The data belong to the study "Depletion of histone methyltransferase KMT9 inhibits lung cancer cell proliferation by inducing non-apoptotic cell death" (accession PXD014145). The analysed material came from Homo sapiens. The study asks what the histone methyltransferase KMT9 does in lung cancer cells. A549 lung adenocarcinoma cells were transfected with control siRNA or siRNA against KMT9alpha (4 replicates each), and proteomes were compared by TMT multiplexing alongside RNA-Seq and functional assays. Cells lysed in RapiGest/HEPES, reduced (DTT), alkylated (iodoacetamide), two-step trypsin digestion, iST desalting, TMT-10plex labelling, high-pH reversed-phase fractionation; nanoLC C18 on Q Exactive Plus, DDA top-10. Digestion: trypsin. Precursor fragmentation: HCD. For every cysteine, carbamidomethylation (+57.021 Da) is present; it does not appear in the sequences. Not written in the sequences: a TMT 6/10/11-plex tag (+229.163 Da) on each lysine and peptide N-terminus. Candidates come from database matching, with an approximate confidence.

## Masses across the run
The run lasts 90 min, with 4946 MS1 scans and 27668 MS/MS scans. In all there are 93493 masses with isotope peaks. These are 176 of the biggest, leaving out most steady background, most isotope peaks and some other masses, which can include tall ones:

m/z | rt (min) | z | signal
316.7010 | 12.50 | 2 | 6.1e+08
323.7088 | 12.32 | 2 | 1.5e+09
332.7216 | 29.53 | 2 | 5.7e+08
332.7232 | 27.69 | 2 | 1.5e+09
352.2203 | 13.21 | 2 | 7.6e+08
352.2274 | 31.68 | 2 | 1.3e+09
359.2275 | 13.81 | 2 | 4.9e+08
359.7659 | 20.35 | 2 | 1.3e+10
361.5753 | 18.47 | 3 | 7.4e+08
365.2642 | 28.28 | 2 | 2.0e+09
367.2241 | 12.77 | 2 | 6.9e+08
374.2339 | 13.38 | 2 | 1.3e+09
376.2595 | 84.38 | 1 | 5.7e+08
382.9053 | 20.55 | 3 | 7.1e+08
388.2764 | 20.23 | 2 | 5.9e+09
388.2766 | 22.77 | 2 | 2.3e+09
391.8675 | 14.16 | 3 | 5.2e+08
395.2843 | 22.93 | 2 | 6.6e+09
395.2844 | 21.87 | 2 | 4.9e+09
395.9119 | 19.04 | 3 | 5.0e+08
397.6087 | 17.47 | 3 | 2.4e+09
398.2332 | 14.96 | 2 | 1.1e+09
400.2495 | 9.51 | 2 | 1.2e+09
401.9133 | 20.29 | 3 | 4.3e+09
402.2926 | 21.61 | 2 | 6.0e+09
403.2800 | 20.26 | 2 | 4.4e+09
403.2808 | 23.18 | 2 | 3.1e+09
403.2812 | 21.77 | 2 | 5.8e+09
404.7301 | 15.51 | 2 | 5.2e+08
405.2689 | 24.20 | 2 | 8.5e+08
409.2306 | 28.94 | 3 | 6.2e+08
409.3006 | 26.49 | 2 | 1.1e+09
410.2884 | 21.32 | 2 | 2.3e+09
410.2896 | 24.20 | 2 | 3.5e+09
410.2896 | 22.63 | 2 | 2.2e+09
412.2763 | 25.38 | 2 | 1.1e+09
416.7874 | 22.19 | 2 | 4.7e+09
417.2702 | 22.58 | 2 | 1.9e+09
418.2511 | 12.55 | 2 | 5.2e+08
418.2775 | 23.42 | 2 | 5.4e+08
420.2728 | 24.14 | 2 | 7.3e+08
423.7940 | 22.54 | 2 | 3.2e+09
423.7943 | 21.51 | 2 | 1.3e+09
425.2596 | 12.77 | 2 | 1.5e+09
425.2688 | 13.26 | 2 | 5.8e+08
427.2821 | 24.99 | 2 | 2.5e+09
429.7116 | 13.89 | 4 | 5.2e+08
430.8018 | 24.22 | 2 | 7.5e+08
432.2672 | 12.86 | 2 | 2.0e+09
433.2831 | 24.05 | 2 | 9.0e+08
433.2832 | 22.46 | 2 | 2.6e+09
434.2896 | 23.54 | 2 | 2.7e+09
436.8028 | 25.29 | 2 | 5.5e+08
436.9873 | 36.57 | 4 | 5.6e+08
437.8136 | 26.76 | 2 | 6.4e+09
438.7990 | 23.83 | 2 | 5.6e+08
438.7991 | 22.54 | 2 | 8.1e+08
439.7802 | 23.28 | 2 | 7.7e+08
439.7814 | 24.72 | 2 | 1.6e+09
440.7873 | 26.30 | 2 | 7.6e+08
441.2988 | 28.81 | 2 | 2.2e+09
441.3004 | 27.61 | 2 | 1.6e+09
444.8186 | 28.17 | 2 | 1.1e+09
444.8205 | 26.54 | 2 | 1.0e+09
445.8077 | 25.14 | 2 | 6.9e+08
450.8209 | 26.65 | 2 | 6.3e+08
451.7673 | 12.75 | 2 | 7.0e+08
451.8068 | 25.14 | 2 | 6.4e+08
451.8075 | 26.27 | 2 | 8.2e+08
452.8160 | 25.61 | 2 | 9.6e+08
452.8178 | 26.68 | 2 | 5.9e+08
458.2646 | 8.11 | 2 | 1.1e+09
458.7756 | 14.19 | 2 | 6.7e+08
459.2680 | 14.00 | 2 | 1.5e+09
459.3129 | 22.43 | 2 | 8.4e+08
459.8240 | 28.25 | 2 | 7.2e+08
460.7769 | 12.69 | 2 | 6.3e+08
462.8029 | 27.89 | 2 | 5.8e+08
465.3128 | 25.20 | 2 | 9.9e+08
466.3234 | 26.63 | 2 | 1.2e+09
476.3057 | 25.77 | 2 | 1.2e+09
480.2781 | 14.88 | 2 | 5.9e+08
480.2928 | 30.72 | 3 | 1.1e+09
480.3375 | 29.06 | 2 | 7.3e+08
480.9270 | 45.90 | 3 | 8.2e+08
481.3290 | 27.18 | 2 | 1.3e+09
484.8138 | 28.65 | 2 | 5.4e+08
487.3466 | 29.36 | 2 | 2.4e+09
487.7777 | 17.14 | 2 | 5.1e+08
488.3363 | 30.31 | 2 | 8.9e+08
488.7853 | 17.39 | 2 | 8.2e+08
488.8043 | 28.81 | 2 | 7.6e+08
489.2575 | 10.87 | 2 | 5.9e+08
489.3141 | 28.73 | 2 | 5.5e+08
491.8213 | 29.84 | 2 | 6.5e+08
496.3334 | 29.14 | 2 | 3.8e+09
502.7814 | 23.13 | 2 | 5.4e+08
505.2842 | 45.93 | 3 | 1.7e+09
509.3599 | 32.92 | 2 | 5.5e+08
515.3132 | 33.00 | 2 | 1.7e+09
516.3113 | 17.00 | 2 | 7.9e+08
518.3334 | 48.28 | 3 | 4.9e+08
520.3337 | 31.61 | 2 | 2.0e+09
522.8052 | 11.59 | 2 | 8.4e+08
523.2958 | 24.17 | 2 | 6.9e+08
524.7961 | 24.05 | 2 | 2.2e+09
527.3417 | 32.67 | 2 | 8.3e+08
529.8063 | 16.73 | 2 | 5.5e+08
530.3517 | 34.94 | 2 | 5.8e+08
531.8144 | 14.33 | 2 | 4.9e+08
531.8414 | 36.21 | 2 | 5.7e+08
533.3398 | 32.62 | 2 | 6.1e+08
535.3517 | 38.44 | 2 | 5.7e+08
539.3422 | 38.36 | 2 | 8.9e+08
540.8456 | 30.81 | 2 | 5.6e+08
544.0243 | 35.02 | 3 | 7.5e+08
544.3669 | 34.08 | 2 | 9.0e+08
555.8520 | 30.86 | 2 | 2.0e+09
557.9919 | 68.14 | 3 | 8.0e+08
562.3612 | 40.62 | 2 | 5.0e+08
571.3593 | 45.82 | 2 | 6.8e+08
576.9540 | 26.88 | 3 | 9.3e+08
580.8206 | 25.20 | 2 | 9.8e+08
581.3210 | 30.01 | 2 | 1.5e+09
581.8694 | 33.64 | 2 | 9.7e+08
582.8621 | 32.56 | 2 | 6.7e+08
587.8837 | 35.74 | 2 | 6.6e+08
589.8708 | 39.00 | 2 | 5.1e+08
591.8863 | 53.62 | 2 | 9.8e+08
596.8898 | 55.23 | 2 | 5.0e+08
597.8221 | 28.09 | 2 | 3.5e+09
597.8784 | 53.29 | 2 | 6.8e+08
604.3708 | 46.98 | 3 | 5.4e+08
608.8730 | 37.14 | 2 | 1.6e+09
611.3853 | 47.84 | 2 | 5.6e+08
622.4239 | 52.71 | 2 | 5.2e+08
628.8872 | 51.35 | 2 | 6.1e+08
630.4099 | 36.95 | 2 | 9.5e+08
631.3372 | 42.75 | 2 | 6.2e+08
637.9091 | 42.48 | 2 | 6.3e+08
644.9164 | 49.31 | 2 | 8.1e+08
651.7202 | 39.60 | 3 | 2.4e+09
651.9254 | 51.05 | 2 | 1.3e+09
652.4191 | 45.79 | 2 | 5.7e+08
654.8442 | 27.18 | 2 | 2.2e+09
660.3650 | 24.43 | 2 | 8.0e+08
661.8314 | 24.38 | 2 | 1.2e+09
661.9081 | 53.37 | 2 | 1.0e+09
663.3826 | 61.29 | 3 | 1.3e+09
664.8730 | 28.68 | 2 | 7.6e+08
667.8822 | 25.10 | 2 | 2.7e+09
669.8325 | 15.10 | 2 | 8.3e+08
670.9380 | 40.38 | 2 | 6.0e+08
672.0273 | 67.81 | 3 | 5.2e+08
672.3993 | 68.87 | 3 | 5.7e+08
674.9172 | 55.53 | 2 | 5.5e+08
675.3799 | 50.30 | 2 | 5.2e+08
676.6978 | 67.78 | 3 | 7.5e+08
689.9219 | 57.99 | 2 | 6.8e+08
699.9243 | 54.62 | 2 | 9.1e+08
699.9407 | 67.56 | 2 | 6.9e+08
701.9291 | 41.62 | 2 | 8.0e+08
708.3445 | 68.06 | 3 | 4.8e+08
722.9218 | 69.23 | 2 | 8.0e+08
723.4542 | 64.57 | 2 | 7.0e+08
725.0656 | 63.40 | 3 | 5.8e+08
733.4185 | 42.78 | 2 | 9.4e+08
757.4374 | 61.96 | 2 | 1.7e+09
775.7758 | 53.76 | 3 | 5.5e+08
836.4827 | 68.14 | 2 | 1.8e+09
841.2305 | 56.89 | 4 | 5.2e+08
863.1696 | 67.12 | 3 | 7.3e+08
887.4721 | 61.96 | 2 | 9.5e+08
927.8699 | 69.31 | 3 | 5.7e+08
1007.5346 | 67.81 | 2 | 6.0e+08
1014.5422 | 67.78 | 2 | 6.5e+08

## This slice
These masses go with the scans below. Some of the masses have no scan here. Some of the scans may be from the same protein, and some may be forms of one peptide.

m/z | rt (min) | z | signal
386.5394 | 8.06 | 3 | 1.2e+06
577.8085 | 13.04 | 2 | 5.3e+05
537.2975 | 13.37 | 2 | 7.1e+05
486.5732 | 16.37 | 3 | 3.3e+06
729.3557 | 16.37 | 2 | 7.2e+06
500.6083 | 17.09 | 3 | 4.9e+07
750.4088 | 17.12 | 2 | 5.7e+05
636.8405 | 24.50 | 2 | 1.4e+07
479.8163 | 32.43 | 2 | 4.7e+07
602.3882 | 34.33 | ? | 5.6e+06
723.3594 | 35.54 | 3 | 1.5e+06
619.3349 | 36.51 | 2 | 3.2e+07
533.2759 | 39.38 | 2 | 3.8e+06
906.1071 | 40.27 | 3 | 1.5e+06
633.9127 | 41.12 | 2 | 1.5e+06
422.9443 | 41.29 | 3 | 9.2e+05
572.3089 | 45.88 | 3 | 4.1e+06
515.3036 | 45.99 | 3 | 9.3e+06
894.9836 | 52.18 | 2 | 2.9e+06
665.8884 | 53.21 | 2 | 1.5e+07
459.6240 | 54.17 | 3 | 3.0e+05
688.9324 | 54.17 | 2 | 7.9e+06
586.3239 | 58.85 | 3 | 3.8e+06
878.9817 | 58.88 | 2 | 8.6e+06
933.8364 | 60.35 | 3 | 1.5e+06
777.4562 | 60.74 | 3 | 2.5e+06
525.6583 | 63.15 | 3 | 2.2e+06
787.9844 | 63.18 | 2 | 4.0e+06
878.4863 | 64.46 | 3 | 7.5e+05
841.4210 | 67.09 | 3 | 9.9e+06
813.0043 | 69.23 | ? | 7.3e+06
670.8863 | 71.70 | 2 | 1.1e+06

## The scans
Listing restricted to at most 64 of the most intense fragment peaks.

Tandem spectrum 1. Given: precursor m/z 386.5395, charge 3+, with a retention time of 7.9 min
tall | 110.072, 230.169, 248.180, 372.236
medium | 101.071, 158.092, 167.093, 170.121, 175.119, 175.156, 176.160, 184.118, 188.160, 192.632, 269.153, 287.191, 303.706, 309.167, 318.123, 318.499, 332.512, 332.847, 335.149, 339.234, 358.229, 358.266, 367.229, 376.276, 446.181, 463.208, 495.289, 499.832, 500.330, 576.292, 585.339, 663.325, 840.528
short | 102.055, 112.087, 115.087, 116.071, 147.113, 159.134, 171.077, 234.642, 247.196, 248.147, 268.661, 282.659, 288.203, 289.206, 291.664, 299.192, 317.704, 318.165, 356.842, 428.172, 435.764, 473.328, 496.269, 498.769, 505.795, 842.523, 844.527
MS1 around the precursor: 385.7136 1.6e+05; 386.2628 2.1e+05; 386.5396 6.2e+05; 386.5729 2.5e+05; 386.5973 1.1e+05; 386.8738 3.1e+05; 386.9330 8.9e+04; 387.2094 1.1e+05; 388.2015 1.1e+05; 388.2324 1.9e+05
Fragment assignments:
* 175.12 = y1
* 335.15 = y2
* 463.21 = y3
* 576.29 = y4
* 663.33 = y5
* 367.23 = b1
* 184.12 = b1++
* 495.29 = b2
* 248.15 = b2++
* 291.66 = b3++
* 158.09 = y1-NH3
* 318.12 = y2-NH3
* 446.18 = y3-NH3
* 282.66 = b3-H2O++
* 339.23 = a1
* 101.07 = Imm-Q
* 110.07 = Imm-H
* 112.09 = Imm-R-NH3
* 230.17 = whole tag
Peptide: HQSLQCR (99%)

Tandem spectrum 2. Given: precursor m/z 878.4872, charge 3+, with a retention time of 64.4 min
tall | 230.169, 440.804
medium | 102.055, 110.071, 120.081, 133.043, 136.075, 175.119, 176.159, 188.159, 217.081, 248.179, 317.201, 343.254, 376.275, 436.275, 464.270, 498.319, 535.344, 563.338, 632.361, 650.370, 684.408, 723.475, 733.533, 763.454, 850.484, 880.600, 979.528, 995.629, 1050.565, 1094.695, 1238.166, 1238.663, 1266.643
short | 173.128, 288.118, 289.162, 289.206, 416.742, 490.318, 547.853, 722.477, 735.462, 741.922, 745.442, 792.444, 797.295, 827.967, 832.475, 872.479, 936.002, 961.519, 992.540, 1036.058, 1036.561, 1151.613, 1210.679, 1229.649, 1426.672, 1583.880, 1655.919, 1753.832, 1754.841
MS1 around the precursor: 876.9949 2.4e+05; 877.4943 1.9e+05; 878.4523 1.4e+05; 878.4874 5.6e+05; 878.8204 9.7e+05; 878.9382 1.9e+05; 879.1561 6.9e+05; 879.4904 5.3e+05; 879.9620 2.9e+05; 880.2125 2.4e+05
Fragment assignments:
* 376.28 = y1
* 733.53 = y2
* 880.60 = y3
* 440.80 = y3++
* 995.63 = y4
* 498.32 = y4++
* 1094.70 = y5
* 547.85 = y5++
* 684.41 = y7++
* 741.92 = y8++
* 1583.88 = y9
* 792.44 = y9++
* 827.97 = y10++
* 936.00 = y12++
* 992.54 = y13++
* 1036.06 = y14++
* 317.20 = b1
* 464.27 = b2
* 563.34 = b3
* 650.37 = b4
* 763.45 = b5
* 850.48 = b6
* 979.53 = b7
* 1050.57 = b8
* 1151.61 = b9
* 1266.64 = b10
* 1426.67 = b11
* 632.36 = b4-H2O
* 745.44 = b5-H2O
* 832.48 = b6-H2O
* 961.52 = b7-H2O
* 289.21 = a1
* 436.28 = a2
* 535.34 = a3
* 735.46 = a5
* 872.48 = p-H2O+++
* 217.08 = SE internal
* 288.12 = SEA internal
* 102.06 = Imm-E
* 120.08 = Imm-F
* 133.04 = Imm-C(cam)
* 230.17 = whole tag
* 1036.56 = y14++ 13C
Peptide: SFVSISEATDCLVDFKK (99%)

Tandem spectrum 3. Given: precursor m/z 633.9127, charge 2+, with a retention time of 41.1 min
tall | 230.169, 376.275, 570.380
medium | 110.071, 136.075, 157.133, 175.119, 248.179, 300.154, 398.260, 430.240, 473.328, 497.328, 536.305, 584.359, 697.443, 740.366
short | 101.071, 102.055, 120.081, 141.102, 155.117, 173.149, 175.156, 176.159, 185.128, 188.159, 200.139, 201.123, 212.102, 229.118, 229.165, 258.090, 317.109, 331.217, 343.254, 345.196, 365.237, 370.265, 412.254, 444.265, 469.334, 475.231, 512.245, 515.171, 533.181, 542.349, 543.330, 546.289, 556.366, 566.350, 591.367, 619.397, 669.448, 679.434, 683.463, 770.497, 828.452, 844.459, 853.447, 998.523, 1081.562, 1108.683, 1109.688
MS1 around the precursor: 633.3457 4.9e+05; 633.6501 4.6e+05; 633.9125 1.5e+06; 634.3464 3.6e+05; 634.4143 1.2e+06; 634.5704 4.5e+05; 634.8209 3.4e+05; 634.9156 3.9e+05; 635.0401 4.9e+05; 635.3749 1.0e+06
Fragment assignments:
* 376.28 = y1
* 473.33 = y2
* 570.38 = y3
* 683.46 = y4
* 770.50 = y5
* 398.26 = b2
* 497.33 = b3
* 584.36 = b4
* 697.44 = b5
* 566.35 = b4-H2O
* 679.43 = b5-H2O
* 370.27 = a2
* 469.33 = a3
* 556.37 = a4
* 669.45 = a5
* 230.17 = whole tag
Peptide: PAVSLPPK (99%)

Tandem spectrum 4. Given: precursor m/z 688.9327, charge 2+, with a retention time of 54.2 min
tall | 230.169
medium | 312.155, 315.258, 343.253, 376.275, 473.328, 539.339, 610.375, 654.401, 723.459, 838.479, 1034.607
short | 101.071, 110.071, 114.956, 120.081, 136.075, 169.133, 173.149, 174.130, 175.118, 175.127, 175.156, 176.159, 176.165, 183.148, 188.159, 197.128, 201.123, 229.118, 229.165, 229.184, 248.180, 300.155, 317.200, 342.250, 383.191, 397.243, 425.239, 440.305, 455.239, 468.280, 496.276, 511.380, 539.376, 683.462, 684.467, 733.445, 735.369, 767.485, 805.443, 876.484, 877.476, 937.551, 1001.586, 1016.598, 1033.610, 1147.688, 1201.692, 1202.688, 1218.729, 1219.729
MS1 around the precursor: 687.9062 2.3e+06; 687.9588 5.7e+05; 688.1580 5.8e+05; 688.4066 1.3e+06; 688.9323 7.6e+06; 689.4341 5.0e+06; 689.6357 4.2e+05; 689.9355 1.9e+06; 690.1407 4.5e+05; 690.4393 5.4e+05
Fragment assignments:
* 376.28 = y1
* 539.34 = y2
* 610.38 = y3
* 723.46 = y4
* 838.48 = y5
* 937.55 = y6
* 1034.61 = y7
* 343.25 = b1
* 440.31 = b2
* 539.38 = b3
* 654.40 = b4
* 767.49 = b5
* 1001.59 = b7
* 1016.60 = y7-H2O
* 315.26 = a1
* 511.38 = a3
* 169.13 = PV-CO internal
* 197.13 = PV internal
* 201.12 = DI-CO internal
* 229.12 = DI internal
* 300.16 = DIA internal
* 312.16 = PVD internal
* 425.24 = PVDI internal
* 496.28 = PVDIA internal
* 136.08 = Imm-Y
* 230.17 = whole tag
Peptide: LPVDIAYK (99%)

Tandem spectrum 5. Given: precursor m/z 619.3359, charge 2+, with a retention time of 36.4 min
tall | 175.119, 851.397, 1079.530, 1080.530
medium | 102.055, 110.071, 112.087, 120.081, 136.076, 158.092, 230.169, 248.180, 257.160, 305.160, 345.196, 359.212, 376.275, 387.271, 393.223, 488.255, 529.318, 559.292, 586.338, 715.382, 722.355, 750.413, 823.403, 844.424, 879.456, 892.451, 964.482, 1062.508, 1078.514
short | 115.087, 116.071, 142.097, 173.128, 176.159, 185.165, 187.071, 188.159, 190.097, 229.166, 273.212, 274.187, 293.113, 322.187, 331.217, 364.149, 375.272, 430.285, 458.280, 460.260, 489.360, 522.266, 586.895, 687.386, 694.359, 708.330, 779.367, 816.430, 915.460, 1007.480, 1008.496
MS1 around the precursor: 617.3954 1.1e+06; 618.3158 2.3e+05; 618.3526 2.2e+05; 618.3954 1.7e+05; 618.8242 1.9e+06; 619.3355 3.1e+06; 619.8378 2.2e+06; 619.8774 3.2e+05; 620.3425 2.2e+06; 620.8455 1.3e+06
Fragment assignments:
* 175.12 = y1
* 274.19 = y2
* 387.27 = y3
* 750.41 = y6
* 879.46 = y7
* 359.21 = b1
* 488.26 = b2
* 559.29 = b3
* 722.36 = b4
* 851.40 = b5
* 964.48 = b6
* 158.09 = y1-NH3
* 257.16 = y2-NH3
* 331.22 = a1
* 460.26 = a2
* 694.36 = a4
* 823.40 = a5
* 364.15 = EAY internal
* 102.06 = Imm-E
* 112.09 = Imm-R-NH3
* 136.08 = Imm-Y
* 230.17 = whole tag
Peptide: EEAYELVR (99%)

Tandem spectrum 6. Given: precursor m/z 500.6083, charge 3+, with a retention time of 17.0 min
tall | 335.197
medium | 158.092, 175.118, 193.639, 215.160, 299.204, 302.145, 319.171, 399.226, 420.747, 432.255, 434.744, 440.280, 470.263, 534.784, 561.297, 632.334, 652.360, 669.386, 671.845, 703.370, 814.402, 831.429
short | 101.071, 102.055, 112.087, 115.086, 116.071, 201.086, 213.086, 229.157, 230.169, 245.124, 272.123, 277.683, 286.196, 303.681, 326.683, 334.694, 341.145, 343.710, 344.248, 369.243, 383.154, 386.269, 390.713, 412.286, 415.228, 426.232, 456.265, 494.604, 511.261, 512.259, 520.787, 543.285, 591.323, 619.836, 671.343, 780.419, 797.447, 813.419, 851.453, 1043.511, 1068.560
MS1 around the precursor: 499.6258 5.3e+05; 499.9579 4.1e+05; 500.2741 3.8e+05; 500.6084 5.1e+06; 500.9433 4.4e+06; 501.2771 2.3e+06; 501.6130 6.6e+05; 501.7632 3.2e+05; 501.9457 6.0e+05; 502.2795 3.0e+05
Fragment assignments:
* 175.12 = y1
* 319.17 = y3
* 432.26 = y4
* 561.30 = y5
* 632.33 = y6
* 703.37 = y7
* 831.43 = y8
* 1043.51 = y10
* 386.27 = b1
* 193.64 = b1++
* 229.16 = b2++
* 277.68 = b3++
* 669.39 = b4
* 335.20 = b4++
* 797.45 = b5
* 399.23 = b5++
* 434.74 = b6++
* 470.26 = b7++
* 1068.56 = b8
* 534.78 = b8++
* 591.32 = b9++
* 619.84 = b10++
* 158.09 = y1-NH3
* 245.12 = y2-NH3
* 302.15 = y3-NH3
* 415.23 = y4-NH3
* 543.29 = y5-H2O
* 813.42 = y8-H2O
* 814.40 = y8-NH3
* 440.28 = b2-NH3
* 652.36 = b4-NH3
* 326.68 = b4-NH3++
* 780.42 = b5-NH3
* 390.71 = b5-NH3++
* 851.45 = b6-NH3
* 426.23 = b6-NH3++
* 494.60 = p-H2O+++
* 201.09 = AE internal
* 213.09 = PD internal
* 272.12 = AAE internal
* 341.15 = PDQ internal
* 101.07 = Imm-Q
* 102.06 = Imm-E
* 112.09 = Imm-R-NH3
* 230.17 = whole tag
Peptide: RAPDQAAEIGSR (99%)

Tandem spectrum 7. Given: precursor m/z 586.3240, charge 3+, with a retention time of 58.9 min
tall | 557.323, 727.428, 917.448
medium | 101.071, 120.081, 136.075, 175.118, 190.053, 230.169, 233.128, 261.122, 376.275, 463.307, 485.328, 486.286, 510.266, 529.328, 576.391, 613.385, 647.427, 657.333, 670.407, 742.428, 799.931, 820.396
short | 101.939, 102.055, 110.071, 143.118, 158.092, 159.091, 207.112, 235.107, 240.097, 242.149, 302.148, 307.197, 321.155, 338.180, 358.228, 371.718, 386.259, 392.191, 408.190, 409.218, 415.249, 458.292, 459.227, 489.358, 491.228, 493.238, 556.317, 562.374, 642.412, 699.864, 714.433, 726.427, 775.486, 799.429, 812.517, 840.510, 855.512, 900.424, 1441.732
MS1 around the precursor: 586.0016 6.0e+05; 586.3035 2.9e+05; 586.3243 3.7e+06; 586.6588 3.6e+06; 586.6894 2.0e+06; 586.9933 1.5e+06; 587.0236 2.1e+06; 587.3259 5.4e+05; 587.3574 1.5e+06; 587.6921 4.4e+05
Fragment assignments:
* 175.12 = y1
* 338.18 = y2
* 409.22 = y3
* 510.27 = y4
* 657.33 = y5
* 820.40 = y6
* 917.45 = y7
* 459.23 = y7++
* 358.23 = b1
* 415.25 = b2
* 486.29 = b3
* 557.32 = b4
* 670.41 = b5
* 727.43 = b6
* 840.51 = b7
* 158.09 = y1-NH3
* 321.16 = y2-NH3
* 392.19 = y3-NH3
* 493.24 = y4-NH3
* 900.42 = y7-NH3
* 458.29 = a3
* 529.33 = a4
* 642.41 = a5
* 812.52 = a7
* 207.11 = AY-CO internal
* 233.13 = PY-CO internal
* 235.11 = AY internal
* 242.15 = AIG internal
* 261.12 = PY internal
* 408.19 = PYF internal
* 101.07 = Imm-Q
* 120.08 = Imm-F
* 136.08 = Imm-Y
* 230.17 = whole tag
Peptide: QGAAIGIPYFTAYR (99%)
Further peaks fit a co-eluting peptide: GVVQELQQAISK, charge 3, m/z 586.69; its peaks: y1 376.28, b2 386.26, y2 463.31, b3 485.33, y3 576.39, b4 613.39, y4 647.43, b5 742.43, y5 775.49, b6 855.51

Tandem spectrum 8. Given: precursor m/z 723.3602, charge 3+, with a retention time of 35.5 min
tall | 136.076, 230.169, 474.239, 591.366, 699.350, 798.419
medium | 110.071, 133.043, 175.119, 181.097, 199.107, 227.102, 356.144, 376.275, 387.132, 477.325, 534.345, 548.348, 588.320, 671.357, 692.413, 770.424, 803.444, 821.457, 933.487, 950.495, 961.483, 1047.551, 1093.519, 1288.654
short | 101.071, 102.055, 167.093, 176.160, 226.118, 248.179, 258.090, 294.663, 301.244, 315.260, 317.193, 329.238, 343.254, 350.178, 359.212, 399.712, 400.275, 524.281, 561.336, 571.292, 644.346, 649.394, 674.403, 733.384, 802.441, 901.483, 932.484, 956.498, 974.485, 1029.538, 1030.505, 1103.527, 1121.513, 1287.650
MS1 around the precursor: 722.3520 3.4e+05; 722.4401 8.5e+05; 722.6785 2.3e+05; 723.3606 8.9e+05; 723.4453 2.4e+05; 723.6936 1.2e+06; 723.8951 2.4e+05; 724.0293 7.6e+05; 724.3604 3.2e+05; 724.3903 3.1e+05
Fragment assignments:
* 376.28 = y1
* 477.33 = y2
* 534.35 = y3
* 591.37 = y4
* 692.41 = y5
* 821.46 = y6
* 950.50 = y7
* 1047.55 = y8
* 524.28 = y8++
* 359.21 = b1
* 474.24 = b2
* 571.29 = b3
* 699.35 = b4
* 798.42 = b5
* 961.48 = b6
* 1121.51 = b7
* 674.40 = y5-H2O
* 803.44 = y6-H2O
* 932.48 = y7-H2O
* 1029.54 = y8-H2O
* 671.36 = a4
* 770.42 = a5
* 933.49 = a6
* 1093.52 = a7
* 199.11 = PE-CO internal
* 226.12 = PQ internal
* 227.10 = PE internal
* 258.09 = CP internal
* 356.14 = PEE internal
* 387.13 = CPE internal
* 101.07 = Imm-Q
* 102.06 = Imm-E
* 133.04 = Imm-C(cam)
* 136.08 = Imm-Y
* 230.17 = whole tag
Peptide: EDPQVYCPEETGGTK (99%)

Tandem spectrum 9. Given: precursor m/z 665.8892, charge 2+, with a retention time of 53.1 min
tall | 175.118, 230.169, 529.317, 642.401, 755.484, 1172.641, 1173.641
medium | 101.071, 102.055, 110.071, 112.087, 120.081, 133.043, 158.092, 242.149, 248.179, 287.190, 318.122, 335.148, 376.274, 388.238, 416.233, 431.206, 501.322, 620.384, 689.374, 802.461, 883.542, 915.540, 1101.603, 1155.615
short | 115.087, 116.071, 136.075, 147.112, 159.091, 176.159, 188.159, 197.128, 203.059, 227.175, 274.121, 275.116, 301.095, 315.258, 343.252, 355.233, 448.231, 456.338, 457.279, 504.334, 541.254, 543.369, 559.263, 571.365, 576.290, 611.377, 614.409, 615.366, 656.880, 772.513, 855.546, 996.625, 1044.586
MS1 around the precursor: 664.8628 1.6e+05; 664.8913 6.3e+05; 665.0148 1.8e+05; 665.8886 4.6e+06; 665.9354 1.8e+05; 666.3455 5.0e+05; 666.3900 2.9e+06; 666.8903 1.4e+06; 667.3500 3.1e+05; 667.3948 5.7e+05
Fragment assignments:
* 175.12 = y1
* 335.15 = y2
* 448.23 = y3
* 576.29 = y4
* 689.37 = y5
* 802.46 = y6
* 915.54 = y7
* 1044.59 = y8
* 287.19 = b1
* 416.23 = b2
* 529.32 = b3
* 642.40 = b4
* 755.48 = b5
* 883.54 = b6
* 996.63 = b7
* 158.09 = y1-NH3
* 318.12 = y2-NH3
* 431.21 = y3-NH3
* 559.26 = y4-NH3
* 388.24 = a2
* 501.32 = a3
* 614.41 = a4
* 855.55 = a6
* 656.88 = p-H2O++
* 227.18 = LL internal
* 242.15 = LQ internal
* 274.12 = LC internal
* 355.23 = LLQ internal
* 101.07 = Imm-Q
* 102.06 = Imm-E
* 112.09 = Imm-R-NH3
* 133.04 = Imm-C(cam)
* 230.17 = whole tag
Peptide: GELLLQLCR (99%)

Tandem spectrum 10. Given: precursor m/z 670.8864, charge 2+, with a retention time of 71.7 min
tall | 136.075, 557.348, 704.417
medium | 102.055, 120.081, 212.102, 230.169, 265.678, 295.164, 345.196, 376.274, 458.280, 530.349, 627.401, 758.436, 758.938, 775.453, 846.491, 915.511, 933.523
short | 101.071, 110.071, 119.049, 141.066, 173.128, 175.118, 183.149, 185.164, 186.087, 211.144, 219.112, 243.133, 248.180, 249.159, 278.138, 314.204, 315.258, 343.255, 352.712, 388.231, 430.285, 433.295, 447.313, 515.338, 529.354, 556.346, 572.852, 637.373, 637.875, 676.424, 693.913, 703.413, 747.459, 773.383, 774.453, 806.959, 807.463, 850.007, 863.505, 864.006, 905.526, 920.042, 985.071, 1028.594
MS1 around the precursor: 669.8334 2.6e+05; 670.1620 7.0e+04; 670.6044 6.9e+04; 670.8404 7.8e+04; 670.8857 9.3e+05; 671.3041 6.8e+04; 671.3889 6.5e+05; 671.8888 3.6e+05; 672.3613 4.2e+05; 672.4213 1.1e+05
Fragment assignments:
* 295.16 = y2
* 345.20 = b1
* 458.28 = b2
* 557.35 = b3
* 704.42 = b4
* 775.45 = b5
* 846.49 = b6
* 933.52 = b7
* 915.51 = b7-H2O
* 1028.59 = b8-H2O
* 430.29 = a2
* 529.35 = a3
* 676.42 = a4
* 747.46 = a5
* 905.53 = a7
* 219.11 = FA internal
* 120.08 = Imm-F
* 136.08 = Imm-Y
* 230.17 = whole tag
Peptide: DIVFAASLYL (99%)

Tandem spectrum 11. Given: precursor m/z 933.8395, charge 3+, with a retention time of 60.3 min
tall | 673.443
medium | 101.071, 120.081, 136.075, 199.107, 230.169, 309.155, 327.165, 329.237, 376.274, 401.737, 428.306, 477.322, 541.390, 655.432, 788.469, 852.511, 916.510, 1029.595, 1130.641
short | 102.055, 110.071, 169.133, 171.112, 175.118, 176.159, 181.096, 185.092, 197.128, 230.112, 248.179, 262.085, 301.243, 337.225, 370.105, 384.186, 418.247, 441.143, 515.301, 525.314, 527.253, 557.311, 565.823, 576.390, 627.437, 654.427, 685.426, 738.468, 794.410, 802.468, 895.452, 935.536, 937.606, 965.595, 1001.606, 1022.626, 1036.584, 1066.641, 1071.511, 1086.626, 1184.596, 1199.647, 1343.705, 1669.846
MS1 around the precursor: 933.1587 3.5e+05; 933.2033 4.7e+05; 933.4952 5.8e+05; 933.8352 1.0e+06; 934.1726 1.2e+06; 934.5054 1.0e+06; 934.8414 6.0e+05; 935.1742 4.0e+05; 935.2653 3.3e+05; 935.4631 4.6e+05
Fragment assignments:
* 376.27 = y1
* 477.32 = y2
* 576.39 = y3
* 673.44 = y4
* 337.23 = y4++
* 788.47 = y5
* 935.54 = y6
* 1036.58 = y7
* 1199.65 = y8
* 1343.71 = y10
* 1669.85 = y13
* 329.24 = b1
* 428.31 = b2
* 541.39 = b3
* 655.43 = b4
* 802.47 = b5
* 916.51 = b6
* 1029.60 = b7
* 1130.64 = b8
* 738.47 = b5-CH4SO
* 852.51 = b6-CH4SO
* 965.60 = b7-CH4SO
* 1066.64 = b8-CH4SO
* 301.24 = a1
* 627.44 = a4
* 169.13 = PV-CO internal
* 171.11 = TP-CO internal
* 181.10 = TP-H2O internal
* 197.13 = PV internal
* 199.11 = TP internal
* 230.11 = TQ internal
* 262.09 = NM[Oxidation] internal
* 309.16 = PTQ-H2O internal
* 327.17 = PTQ internal
* 384.19 = PTQG internal
* 101.07 = Imm-Q
* 120.08 = Imm-F
* 136.08 = Imm-Y
* 230.17 = whole tag
Peptide: VVLNM[Oxidation]NLTPTQGSYTFDPVTK (99%)

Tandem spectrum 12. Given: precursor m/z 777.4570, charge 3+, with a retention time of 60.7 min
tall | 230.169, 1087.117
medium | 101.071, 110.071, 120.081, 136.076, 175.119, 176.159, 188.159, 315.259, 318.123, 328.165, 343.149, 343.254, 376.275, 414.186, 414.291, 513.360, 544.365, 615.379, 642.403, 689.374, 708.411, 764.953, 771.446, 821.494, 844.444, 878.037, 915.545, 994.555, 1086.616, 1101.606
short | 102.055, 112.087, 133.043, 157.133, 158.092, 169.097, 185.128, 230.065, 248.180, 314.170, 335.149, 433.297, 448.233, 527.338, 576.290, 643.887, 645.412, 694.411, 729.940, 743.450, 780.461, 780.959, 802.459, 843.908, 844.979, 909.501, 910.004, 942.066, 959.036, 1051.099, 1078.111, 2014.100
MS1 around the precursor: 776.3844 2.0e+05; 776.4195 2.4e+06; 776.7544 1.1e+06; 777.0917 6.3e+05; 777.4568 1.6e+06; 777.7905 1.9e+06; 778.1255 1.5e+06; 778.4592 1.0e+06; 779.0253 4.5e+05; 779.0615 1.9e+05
Compared with scan 9, this peptide measures about 999.59 Da heavier. Shared peaks include scan 9's y1, y2, y3, y4, y5, y6 and y7.
Fragment assignments:
* 175.12 = y1
* 335.15 = y2
* 448.23 = y3
* 576.29 = y4
* 689.37 = y5
* 802.46 = y6
* 915.55 = y7
* 1101.61 = y9
* 729.94 = y10++
* 780.46 = y11++
* 844.98 = y12++
* 909.50 = y13++
* 959.04 = y14++
* 994.56 = y15++
* 343.25 = b1
* 414.29 = b2
* 513.36 = b3
* 642.40 = b4
* 771.45 = b5
* 615.38 = b7++
* 643.89 = b8++
* 708.41 = b9++
* 764.95 = b10++
* 821.49 = b11++
* 878.04 = b12++
* 942.07 = b13++
* 158.09 = y1-NH3
* 318.12 = y2-NH3
* 315.26 = a1
* 743.45 = a5
* 101.07 = Imm-Q
* 102.06 = Imm-E
* 112.09 = Imm-R-NH3
* 133.04 = Imm-C(cam)
* 230.17 = whole tag
* 780.96 = y11++ 13C
* 910.00 = y13++ 13C
Peptide: LAVEETKGELLLQLCR (99%)

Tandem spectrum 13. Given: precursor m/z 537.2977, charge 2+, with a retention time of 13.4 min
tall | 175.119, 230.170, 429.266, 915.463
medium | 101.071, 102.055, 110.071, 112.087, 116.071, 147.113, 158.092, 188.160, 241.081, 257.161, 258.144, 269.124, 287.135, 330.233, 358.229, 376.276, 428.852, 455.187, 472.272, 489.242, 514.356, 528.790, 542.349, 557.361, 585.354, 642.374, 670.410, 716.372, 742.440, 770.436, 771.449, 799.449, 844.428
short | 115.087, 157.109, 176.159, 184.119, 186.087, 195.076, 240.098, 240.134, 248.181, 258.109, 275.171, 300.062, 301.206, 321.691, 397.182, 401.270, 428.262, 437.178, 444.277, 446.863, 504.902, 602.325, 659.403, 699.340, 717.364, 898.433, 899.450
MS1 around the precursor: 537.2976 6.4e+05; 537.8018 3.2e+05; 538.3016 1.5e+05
Fragment assignments:
* 175.12 = y1
* 489.24 = y4
* 602.33 = y5
* 716.37 = y6
* 358.23 = b1
* 472.27 = b2
* 585.35 = b3
* 642.37 = b4
* 770.44 = b5
* 157.11 = y1-H2O
* 158.09 = y1-NH3
* 287.14 = y2-NH3
* 699.34 = y6-NH3
* 330.23 = a1
* 444.28 = a2
* 557.36 = a3
* 742.44 = a5
* 528.79 = p-NH3++
* 101.07 = Imm-Q
* 102.06 = Imm-E
* 112.09 = Imm-R-NH3
* 230.17 = whole tag
Peptide: QNLGQER (99%)

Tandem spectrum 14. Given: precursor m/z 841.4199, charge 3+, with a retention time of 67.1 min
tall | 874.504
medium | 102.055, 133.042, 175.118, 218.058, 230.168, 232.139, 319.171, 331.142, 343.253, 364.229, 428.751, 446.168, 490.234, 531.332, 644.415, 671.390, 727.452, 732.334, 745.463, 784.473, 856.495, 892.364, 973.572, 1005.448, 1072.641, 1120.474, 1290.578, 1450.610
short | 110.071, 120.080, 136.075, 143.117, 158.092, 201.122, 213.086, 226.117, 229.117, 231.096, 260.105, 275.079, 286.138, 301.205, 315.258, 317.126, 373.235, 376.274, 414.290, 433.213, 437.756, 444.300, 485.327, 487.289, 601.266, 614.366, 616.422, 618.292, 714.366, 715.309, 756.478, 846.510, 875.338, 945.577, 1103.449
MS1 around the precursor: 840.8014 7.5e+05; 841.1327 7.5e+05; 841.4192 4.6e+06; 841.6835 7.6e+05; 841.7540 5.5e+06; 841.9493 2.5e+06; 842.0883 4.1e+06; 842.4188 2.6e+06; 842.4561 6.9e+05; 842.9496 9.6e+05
Fragment assignments:
* 175.12 = y1
* 232.14 = y2
* 319.17 = y3
* 433.21 = y4
* 490.23 = y5
* 618.29 = y6
* 732.33 = y7
* 892.36 = y8
* 1005.45 = y9
* 1120.47 = y10
* 1290.58 = y12
* 1450.61 = y13
* 343.25 = b1
* 444.30 = b2
* 531.33 = b3
* 644.42 = b4
* 745.46 = b5
* 874.50 = b6
* 973.57 = b7
* 1072.64 = b8
* 158.09 = y1-NH3
* 601.27 = y6-NH3
* 715.31 = y7-NH3
* 875.34 = y8-NH3
* 1103.45 = y10-NH3
* 727.45 = b5-H2O
* 856.50 = b6-H2O
* 315.26 = a1
* 616.42 = a4
* 846.51 = a6
* 945.58 = a7
* 201.12 = SL internal
* 213.09 = TE-H2O internal
* 218.06 = CG internal
* 229.12 = EV internal
* 231.10 = TE internal
* 260.11 = VC internal
* 275.08 = CN internal
* 286.14 = GLD internal
* 317.13 = VCG internal
* 331.14 = CGL internal
* 446.17 = CGLD internal
* 102.06 = Imm-E
* 133.04 = Imm-C(cam)
* 230.17 = whole tag
Peptide: ITSLTEVVCGLDLCNQGNSGR (99%)

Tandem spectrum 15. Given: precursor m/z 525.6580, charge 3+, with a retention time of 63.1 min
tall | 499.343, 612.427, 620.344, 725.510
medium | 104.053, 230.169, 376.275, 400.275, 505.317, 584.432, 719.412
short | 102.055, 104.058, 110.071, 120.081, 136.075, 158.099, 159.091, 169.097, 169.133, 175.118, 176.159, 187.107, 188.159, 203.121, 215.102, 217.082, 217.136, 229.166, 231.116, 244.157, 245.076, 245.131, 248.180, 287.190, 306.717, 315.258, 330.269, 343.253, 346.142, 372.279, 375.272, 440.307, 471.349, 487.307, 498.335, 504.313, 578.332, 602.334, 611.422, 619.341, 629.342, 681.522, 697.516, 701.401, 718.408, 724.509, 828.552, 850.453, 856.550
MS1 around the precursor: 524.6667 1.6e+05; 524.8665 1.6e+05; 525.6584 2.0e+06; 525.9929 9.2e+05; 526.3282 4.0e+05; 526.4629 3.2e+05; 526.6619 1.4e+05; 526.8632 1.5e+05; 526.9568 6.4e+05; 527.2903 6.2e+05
Fragment assignments:
* 376.28 = y1
* 505.32 = y2
* 620.34 = y3
* 719.41 = y4
* 850.45 = y5
* 287.19 = b1
* 400.28 = b2
* 499.34 = b3
* 612.43 = b4
* 725.51 = b5
* 856.55 = b6
* 487.31 = y2-H2O
* 244.16 = y2-H2O++
* 602.33 = y3-H2O
* 701.40 = y4-H2O
* 372.28 = a2
* 471.35 = a3
* 584.43 = a4
* 697.52 = a5
* 828.55 = a6
* 187.11 = VD-CO internal
* 203.12 = MV-CO internal
* 215.10 = VD internal
* 217.08 = DE-CO internal
* 217.14 = LM-CO internal
* 231.12 = MV internal
* 245.08 = DE internal
* 245.13 = LM internal
* 346.14 = MVD internal
* 102.06 = Imm-E
* 104.05 = Imm-M
* 230.17 = whole tag
Peptide: GIVILMVDEK (99%)

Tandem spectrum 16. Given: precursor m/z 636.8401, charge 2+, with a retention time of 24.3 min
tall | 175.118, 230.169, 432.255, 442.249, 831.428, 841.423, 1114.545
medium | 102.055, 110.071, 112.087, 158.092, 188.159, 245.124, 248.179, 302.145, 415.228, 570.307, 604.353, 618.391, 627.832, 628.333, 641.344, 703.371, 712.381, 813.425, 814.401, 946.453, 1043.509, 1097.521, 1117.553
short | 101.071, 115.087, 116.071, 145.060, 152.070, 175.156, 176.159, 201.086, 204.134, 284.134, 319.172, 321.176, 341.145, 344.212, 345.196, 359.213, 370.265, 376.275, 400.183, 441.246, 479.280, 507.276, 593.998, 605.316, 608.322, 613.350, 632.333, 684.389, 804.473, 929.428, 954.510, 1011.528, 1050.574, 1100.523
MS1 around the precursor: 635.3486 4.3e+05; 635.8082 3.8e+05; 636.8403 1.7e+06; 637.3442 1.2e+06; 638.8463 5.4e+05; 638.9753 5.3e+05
Compared with scan 6, this peptide measures about 227.14 Da lighter. Shared peaks include that scan's y1, y3, y4, y6, y7 and y8. Moved by the same mass: scan 6's b4 to 442.25 (b2 here), b5 to 570.31 (b3 here), b8 to 841.42 (b6 here).
Fragment assignments:
* 175.12 = y1
* 319.17 = y3
* 432.26 = y4
* 632.33 = y6
* 703.37 = y7
* 831.43 = y8
* 946.45 = y9
* 442.25 = b2
* 570.31 = b3
* 641.34 = b4
* 712.38 = b5
* 841.42 = b6
* 954.51 = b7
* 1011.53 = b8
* 158.09 = y1-NH3
* 245.12 = y2-NH3
* 302.15 = y3-NH3
* 415.23 = y4-NH3
* 813.43 = y8-H2O
* 814.40 = y8-NH3
* 929.43 = y9-NH3
* 613.35 = a4
* 684.39 = a5
* 627.83 = p-H2O++
* 145.06 = GS internal
* 201.09 = AE internal
* 400.18 = QAAE internal
* 101.07 = Imm-Q
* 102.06 = Imm-E
* 112.09 = Imm-R-NH3
* 230.17 = whole tag
* 628.33 = p-H2O++ 13C
Peptide: PDQAAEIGSR (99%)

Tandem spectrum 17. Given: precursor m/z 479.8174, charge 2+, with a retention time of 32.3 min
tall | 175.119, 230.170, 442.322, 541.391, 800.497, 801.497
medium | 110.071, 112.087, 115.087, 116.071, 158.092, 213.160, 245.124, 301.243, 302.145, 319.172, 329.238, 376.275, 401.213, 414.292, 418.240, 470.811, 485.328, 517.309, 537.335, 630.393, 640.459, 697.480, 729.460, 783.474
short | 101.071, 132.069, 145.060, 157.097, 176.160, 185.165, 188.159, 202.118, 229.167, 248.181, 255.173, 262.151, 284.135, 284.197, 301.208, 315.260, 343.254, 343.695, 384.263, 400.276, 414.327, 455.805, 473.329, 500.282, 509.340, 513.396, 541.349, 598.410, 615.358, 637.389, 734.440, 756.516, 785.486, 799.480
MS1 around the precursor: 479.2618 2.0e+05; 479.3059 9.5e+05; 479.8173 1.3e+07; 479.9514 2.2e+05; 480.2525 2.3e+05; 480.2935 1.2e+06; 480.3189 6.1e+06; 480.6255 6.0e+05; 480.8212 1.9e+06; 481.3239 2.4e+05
Fragment assignments:
* 175.12 = y1
* 262.15 = y2
* 319.17 = y3
* 418.24 = y4
* 517.31 = y5
* 630.39 = y6
* 329.24 = b1
* 442.32 = b2
* 541.39 = b3
* 640.46 = b4
* 697.48 = b5
* 158.09 = y1-NH3
* 245.12 = y2-NH3
* 302.15 = y3-NH3
* 401.21 = y4-NH3
* 500.28 = y5-NH3
* 301.24 = a1
* 414.33 = a2
* 513.40 = a3
* 470.81 = p-H2O++
* 145.06 = GS internal
* 157.10 = VG internal
* 185.17 = IV-CO internal
* 213.16 = IV internal
* 112.09 = Imm-R-NH3
* 230.17 = whole tag
Peptide: VIVVGSR (99%)

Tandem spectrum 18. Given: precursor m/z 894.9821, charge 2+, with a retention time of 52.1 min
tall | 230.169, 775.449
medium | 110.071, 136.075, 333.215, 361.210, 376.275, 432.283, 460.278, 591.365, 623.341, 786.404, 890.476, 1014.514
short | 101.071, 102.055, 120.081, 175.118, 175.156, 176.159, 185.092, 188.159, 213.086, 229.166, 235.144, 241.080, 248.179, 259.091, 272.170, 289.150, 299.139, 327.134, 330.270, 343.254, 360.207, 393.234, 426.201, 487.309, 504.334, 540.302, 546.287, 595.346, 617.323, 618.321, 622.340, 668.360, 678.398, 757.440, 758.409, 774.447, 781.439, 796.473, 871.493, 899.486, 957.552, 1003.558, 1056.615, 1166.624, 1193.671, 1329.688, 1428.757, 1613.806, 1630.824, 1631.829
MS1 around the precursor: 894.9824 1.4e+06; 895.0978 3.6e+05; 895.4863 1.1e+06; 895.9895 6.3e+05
Fragment assignments:
* 376.28 = y1
* 504.33 = y2
* 591.37 = y3
* 678.40 = y4
* 775.45 = y5
* 890.48 = y6
* 1003.56 = y7
* 1166.62 = y8
* 1329.69 = y9
* 1428.76 = y10
* 361.21 = b1
* 460.28 = b2
* 623.34 = b3
* 786.40 = b4
* 899.49 = b5
* 1014.51 = b6
* 487.31 = y2-NH3
* 757.44 = y5-H2O
* 333.22 = a1
* 432.28 = a2
* 595.35 = a3
* 758.41 = a4
* 871.49 = a5
* 185.09 = PS internal
* 213.09 = DP internal
* 299.14 = YY-CO internal
* 327.13 = YY internal
* 426.20 = VYY internal
* 101.07 = Imm-Q
* 136.08 = Imm-Y
* 230.17 = whole tag
Peptide: MVYYLDPSSQK (99%)

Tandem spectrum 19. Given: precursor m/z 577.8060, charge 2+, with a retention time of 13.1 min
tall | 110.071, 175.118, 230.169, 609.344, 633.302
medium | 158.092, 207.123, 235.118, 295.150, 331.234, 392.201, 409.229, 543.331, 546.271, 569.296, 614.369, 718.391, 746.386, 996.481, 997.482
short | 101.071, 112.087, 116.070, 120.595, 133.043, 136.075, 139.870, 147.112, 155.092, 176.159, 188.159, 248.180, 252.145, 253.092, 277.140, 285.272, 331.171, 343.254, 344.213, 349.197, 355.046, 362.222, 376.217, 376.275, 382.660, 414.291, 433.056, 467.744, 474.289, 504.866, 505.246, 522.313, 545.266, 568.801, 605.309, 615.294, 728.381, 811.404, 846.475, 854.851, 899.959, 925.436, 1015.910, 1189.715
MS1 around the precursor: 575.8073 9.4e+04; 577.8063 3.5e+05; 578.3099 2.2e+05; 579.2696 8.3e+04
Fragment assignments:
* 175.12 = y1
* 409.23 = y3
* 522.31 = y4
* 609.34 = y5
* 811.40 = y7
* 344.21 = b1
* 546.27 = b3
* 633.30 = b4
* 746.39 = b5
* 158.09 = y1-NH3
* 295.15 = y2-NH3
* 392.20 = y3-NH3
* 615.29 = b4-H2O
* 728.38 = b5-H2O
* 605.31 = a4
* 718.39 = a5
* 568.80 = p-H2O++
* 569.30 = p-NH3++
* 207.12 = PH-CO internal
* 235.12 = PH internal
* 110.07 = Imm-H
* 112.09 = Imm-R-NH3
* 230.17 = whole tag
Peptide: NSDSLPHR (90%)

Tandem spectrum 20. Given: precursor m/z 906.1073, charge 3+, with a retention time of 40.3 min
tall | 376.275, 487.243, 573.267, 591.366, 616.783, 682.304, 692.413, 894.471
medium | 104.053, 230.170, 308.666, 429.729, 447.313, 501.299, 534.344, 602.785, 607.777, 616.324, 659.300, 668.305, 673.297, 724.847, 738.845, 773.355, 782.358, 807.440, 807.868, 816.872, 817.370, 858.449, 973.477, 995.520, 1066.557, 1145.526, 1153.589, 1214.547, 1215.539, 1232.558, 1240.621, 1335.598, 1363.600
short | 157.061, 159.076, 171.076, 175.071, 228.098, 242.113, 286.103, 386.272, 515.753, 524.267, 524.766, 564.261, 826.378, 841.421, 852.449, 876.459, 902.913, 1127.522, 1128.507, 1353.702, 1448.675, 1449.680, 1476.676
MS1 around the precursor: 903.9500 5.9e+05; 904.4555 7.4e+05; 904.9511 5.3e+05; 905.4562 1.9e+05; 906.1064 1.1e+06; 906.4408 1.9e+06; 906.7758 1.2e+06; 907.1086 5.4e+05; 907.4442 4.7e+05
Fragment assignments:
* 376.28 = y1
* 447.31 = y2
* 534.34 = y3
* 591.37 = y4
* 692.41 = y5
* 807.44 = y6
* 894.47 = y7
* 995.52 = y8
* 1066.56 = y9
* 1153.59 = y10
* 1240.62 = y11
* 1353.70 = y12
* 386.27 = b1
* 501.30 = b2
* 616.32 = b3
* 308.67 = b3++
* 858.45 = b5
* 429.73 = b5++
* 973.48 = b6
* 487.24 = b6++
* 515.75 = b7++
* 1145.53 = b8
* 573.27 = b8++
* 1232.56 = b9
* 616.78 = b9++
* 1363.60 = b10
* 682.30 = b10++
* 1476.68 = b11
* 738.85 = b11++
* 782.36 = b12++
* 876.46 = y7-H2O
* 841.42 = b5-NH3
* 1127.52 = b8-H2O
* 1128.51 = b8-NH3
* 564.26 = b8-H2O++
* 1214.55 = b9-H2O
* 1215.54 = b9-NH3
* 607.78 = b9-H2O++
* 673.30 = b10-H2O++
* 773.36 = b12-H2O++
* 816.87 = b13-H2O++
* 817.37 = b13-NH3++
* 902.91 = b15-H2O++
* 1335.60 = a10
* 157.06 = SS-H2O internal
* 159.08 = SA internal
* 175.07 = SS internal
* 104.05 = Imm-M
* 230.17 = whole tag
Peptide: RDDIEDGDSMISSATSDTGSAK (99%)

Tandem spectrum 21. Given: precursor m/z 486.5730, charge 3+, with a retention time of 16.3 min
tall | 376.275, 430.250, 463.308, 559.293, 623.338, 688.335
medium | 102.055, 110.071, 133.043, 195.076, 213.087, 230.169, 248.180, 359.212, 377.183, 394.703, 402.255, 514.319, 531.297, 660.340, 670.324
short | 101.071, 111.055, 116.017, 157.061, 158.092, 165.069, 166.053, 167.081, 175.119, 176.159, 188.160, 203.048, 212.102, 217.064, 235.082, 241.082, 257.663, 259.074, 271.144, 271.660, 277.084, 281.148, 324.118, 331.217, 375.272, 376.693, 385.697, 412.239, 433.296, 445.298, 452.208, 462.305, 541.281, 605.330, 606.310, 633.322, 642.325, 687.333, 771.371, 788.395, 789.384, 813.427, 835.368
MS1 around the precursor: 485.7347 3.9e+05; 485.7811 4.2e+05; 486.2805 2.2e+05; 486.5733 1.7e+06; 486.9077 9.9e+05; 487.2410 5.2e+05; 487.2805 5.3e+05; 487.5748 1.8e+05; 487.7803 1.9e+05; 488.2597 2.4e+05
Fragment assignments:
* 376.28 = y1
* 463.31 = y2
* 623.34 = y3
* 359.21 = b1
* 430.25 = b2
* 559.29 = b3
* 688.34 = b4
* 835.37 = b5
* 445.30 = y2-H2O
* 605.33 = y3-H2O
* 606.31 = y3-NH3
* 412.24 = b2-H2O
* 541.28 = b3-H2O
* 670.32 = b4-H2O
* 771.37 = b5-CH4SO
* 331.22 = a1
* 402.26 = a2
* 531.30 = a3
* 660.34 = a4
* 259.07 = EM[Oxidation]-H2O internal
* 277.08 = EM[Oxidation] internal
* 102.06 = Imm-E
* 133.04 = Imm-C(cam)
* 230.17 = whole tag
Peptide: EAEEM[Oxidation]CSK (99%)

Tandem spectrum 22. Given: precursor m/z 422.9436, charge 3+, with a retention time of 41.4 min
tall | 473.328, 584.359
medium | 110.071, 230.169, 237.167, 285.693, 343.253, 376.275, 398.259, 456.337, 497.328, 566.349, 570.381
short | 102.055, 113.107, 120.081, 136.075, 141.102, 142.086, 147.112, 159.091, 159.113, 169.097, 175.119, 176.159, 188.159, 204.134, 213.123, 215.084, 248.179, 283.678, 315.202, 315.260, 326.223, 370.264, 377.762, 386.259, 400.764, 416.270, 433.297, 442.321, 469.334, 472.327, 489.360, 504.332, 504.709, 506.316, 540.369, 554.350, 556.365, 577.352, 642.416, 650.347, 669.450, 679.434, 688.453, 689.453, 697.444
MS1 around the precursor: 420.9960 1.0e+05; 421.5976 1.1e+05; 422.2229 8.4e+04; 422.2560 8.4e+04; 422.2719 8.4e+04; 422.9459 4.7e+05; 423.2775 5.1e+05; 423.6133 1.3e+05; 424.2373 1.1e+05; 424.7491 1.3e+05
Same neutral mass as scan 3, in a different charge state and at about the same time. The peaks in common include scan 3's b2, b3, b4, b5, y1, y2 and y3.
Fragment assignments:
* 376.28 = y1
* 473.33 = y2
* 237.17 = y2++
* 570.38 = y3
* 285.69 = y3++
* 398.26 = b2
* 497.33 = b3
* 584.36 = b4
* 697.44 = b5
* 566.35 = b4-H2O
* 679.43 = b5-H2O
* 370.26 = a2
* 469.33 = a3
* 556.37 = a4
* 669.45 = a5
* 230.17 = whole tag
Peptide: PAVSLPPK (95%)

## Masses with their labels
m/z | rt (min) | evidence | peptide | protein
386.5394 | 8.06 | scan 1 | HQSLQCR | PLAUR
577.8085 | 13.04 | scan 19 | NSDSLPHR | NAA15
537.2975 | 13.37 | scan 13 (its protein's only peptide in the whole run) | QNLGQER | CEP250 (rests on one peptide)
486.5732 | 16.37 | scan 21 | EAEEM[Oxidation]CSK | NAA15 (or a close relative)
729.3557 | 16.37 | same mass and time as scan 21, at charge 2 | EAEEM[Oxidation]CSK | NAA15 (or a close relative)
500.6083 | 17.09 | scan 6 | RAPDQAAEIGSR | TIMM50
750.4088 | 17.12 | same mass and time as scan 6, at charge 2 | RAPDQAAEIGSR | TIMM50
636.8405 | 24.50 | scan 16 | PDQAAEIGSR | TIMM50
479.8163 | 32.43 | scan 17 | VIVVGSR | CRYZ
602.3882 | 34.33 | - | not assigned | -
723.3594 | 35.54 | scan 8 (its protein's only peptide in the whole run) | EDPQVYCPEETGGTK | GBA2 (rests on one peptide)
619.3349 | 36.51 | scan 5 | EEAYELVR | NAA15
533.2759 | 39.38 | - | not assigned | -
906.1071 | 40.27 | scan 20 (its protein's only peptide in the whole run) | RDDIEDGDSMISSATSDTGSAK | PBRM1 (rests on one peptide)
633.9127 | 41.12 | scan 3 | PAVSLPPK | NAA15
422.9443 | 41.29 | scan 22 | PAVSLPPK | NAA15
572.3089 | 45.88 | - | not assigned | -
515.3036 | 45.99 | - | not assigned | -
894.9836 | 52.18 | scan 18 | MVYYLDPSSQK | NAA15
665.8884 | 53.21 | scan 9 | GELLLQLCR | NAA15
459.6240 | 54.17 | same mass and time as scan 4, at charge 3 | LPVDIAYK | DSP
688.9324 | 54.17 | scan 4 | LPVDIAYK | DSP
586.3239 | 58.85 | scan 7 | QGAAIGIPYFTAYR | CRYZ
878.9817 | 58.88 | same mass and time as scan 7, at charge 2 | QGAAIGIPYFTAYR | CRYZ
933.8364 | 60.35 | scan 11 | VVLNM[Oxidation]NLTPTQGSYTFDPVTK | AP3M1
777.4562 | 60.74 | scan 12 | LAVEETKGELLLQLCR | NAA15
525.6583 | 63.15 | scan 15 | GIVILMVDEK | MTREX
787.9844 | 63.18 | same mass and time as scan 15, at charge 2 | GIVILMVDEK | MTREX
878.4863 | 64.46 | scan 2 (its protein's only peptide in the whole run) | SFVSISEATDCLVDFKK | UIMC1 (rests on one peptide)
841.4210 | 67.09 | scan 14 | ITSLTEVVCGLDLCNQGNSGR | PLAUR
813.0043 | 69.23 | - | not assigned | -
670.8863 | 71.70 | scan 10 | DIVFAASLYL | MTREX

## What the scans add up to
- Scans 1 and 14: 2 peptides of Urokinase plasminogen activator surface receptor (PLAUR, Q03405). These scans cover residues 85-105 and 132-138 of its 335 residues.
- Scans 3, 5, 9, 12, 18, 19, 21 and 22: 7 peptides of N-alpha-acetyltransferase 15, NatA auxiliary subunit (NAA15, Q9BXJ9). These scans cover residues 2-9, 63-70, 224-239, 460-467, 758-765 and 771-781 of its 866 residues. 1 of the peptides could also come from a close relative.
- Scans 6 and 16: 2 peptides of Mitochondrial import inner membrane translocase subunit TIM50 (TIMM50, Q3ZCQ8). These scans cover residues 32-43 of its 353 residues.
- Scans 7 and 17: 2 peptides of Quinone oxidoreductase (CRYZ, Q08257). These scans cover residues 125-138 and 243-249 of its 329 residues.
- Scans 10 and 15: 2 peptides of Exosome RNA helicase MTR4 (MTREX, P42285). These scans cover residues 533-542 and 1033-1042 of its 1042 residues.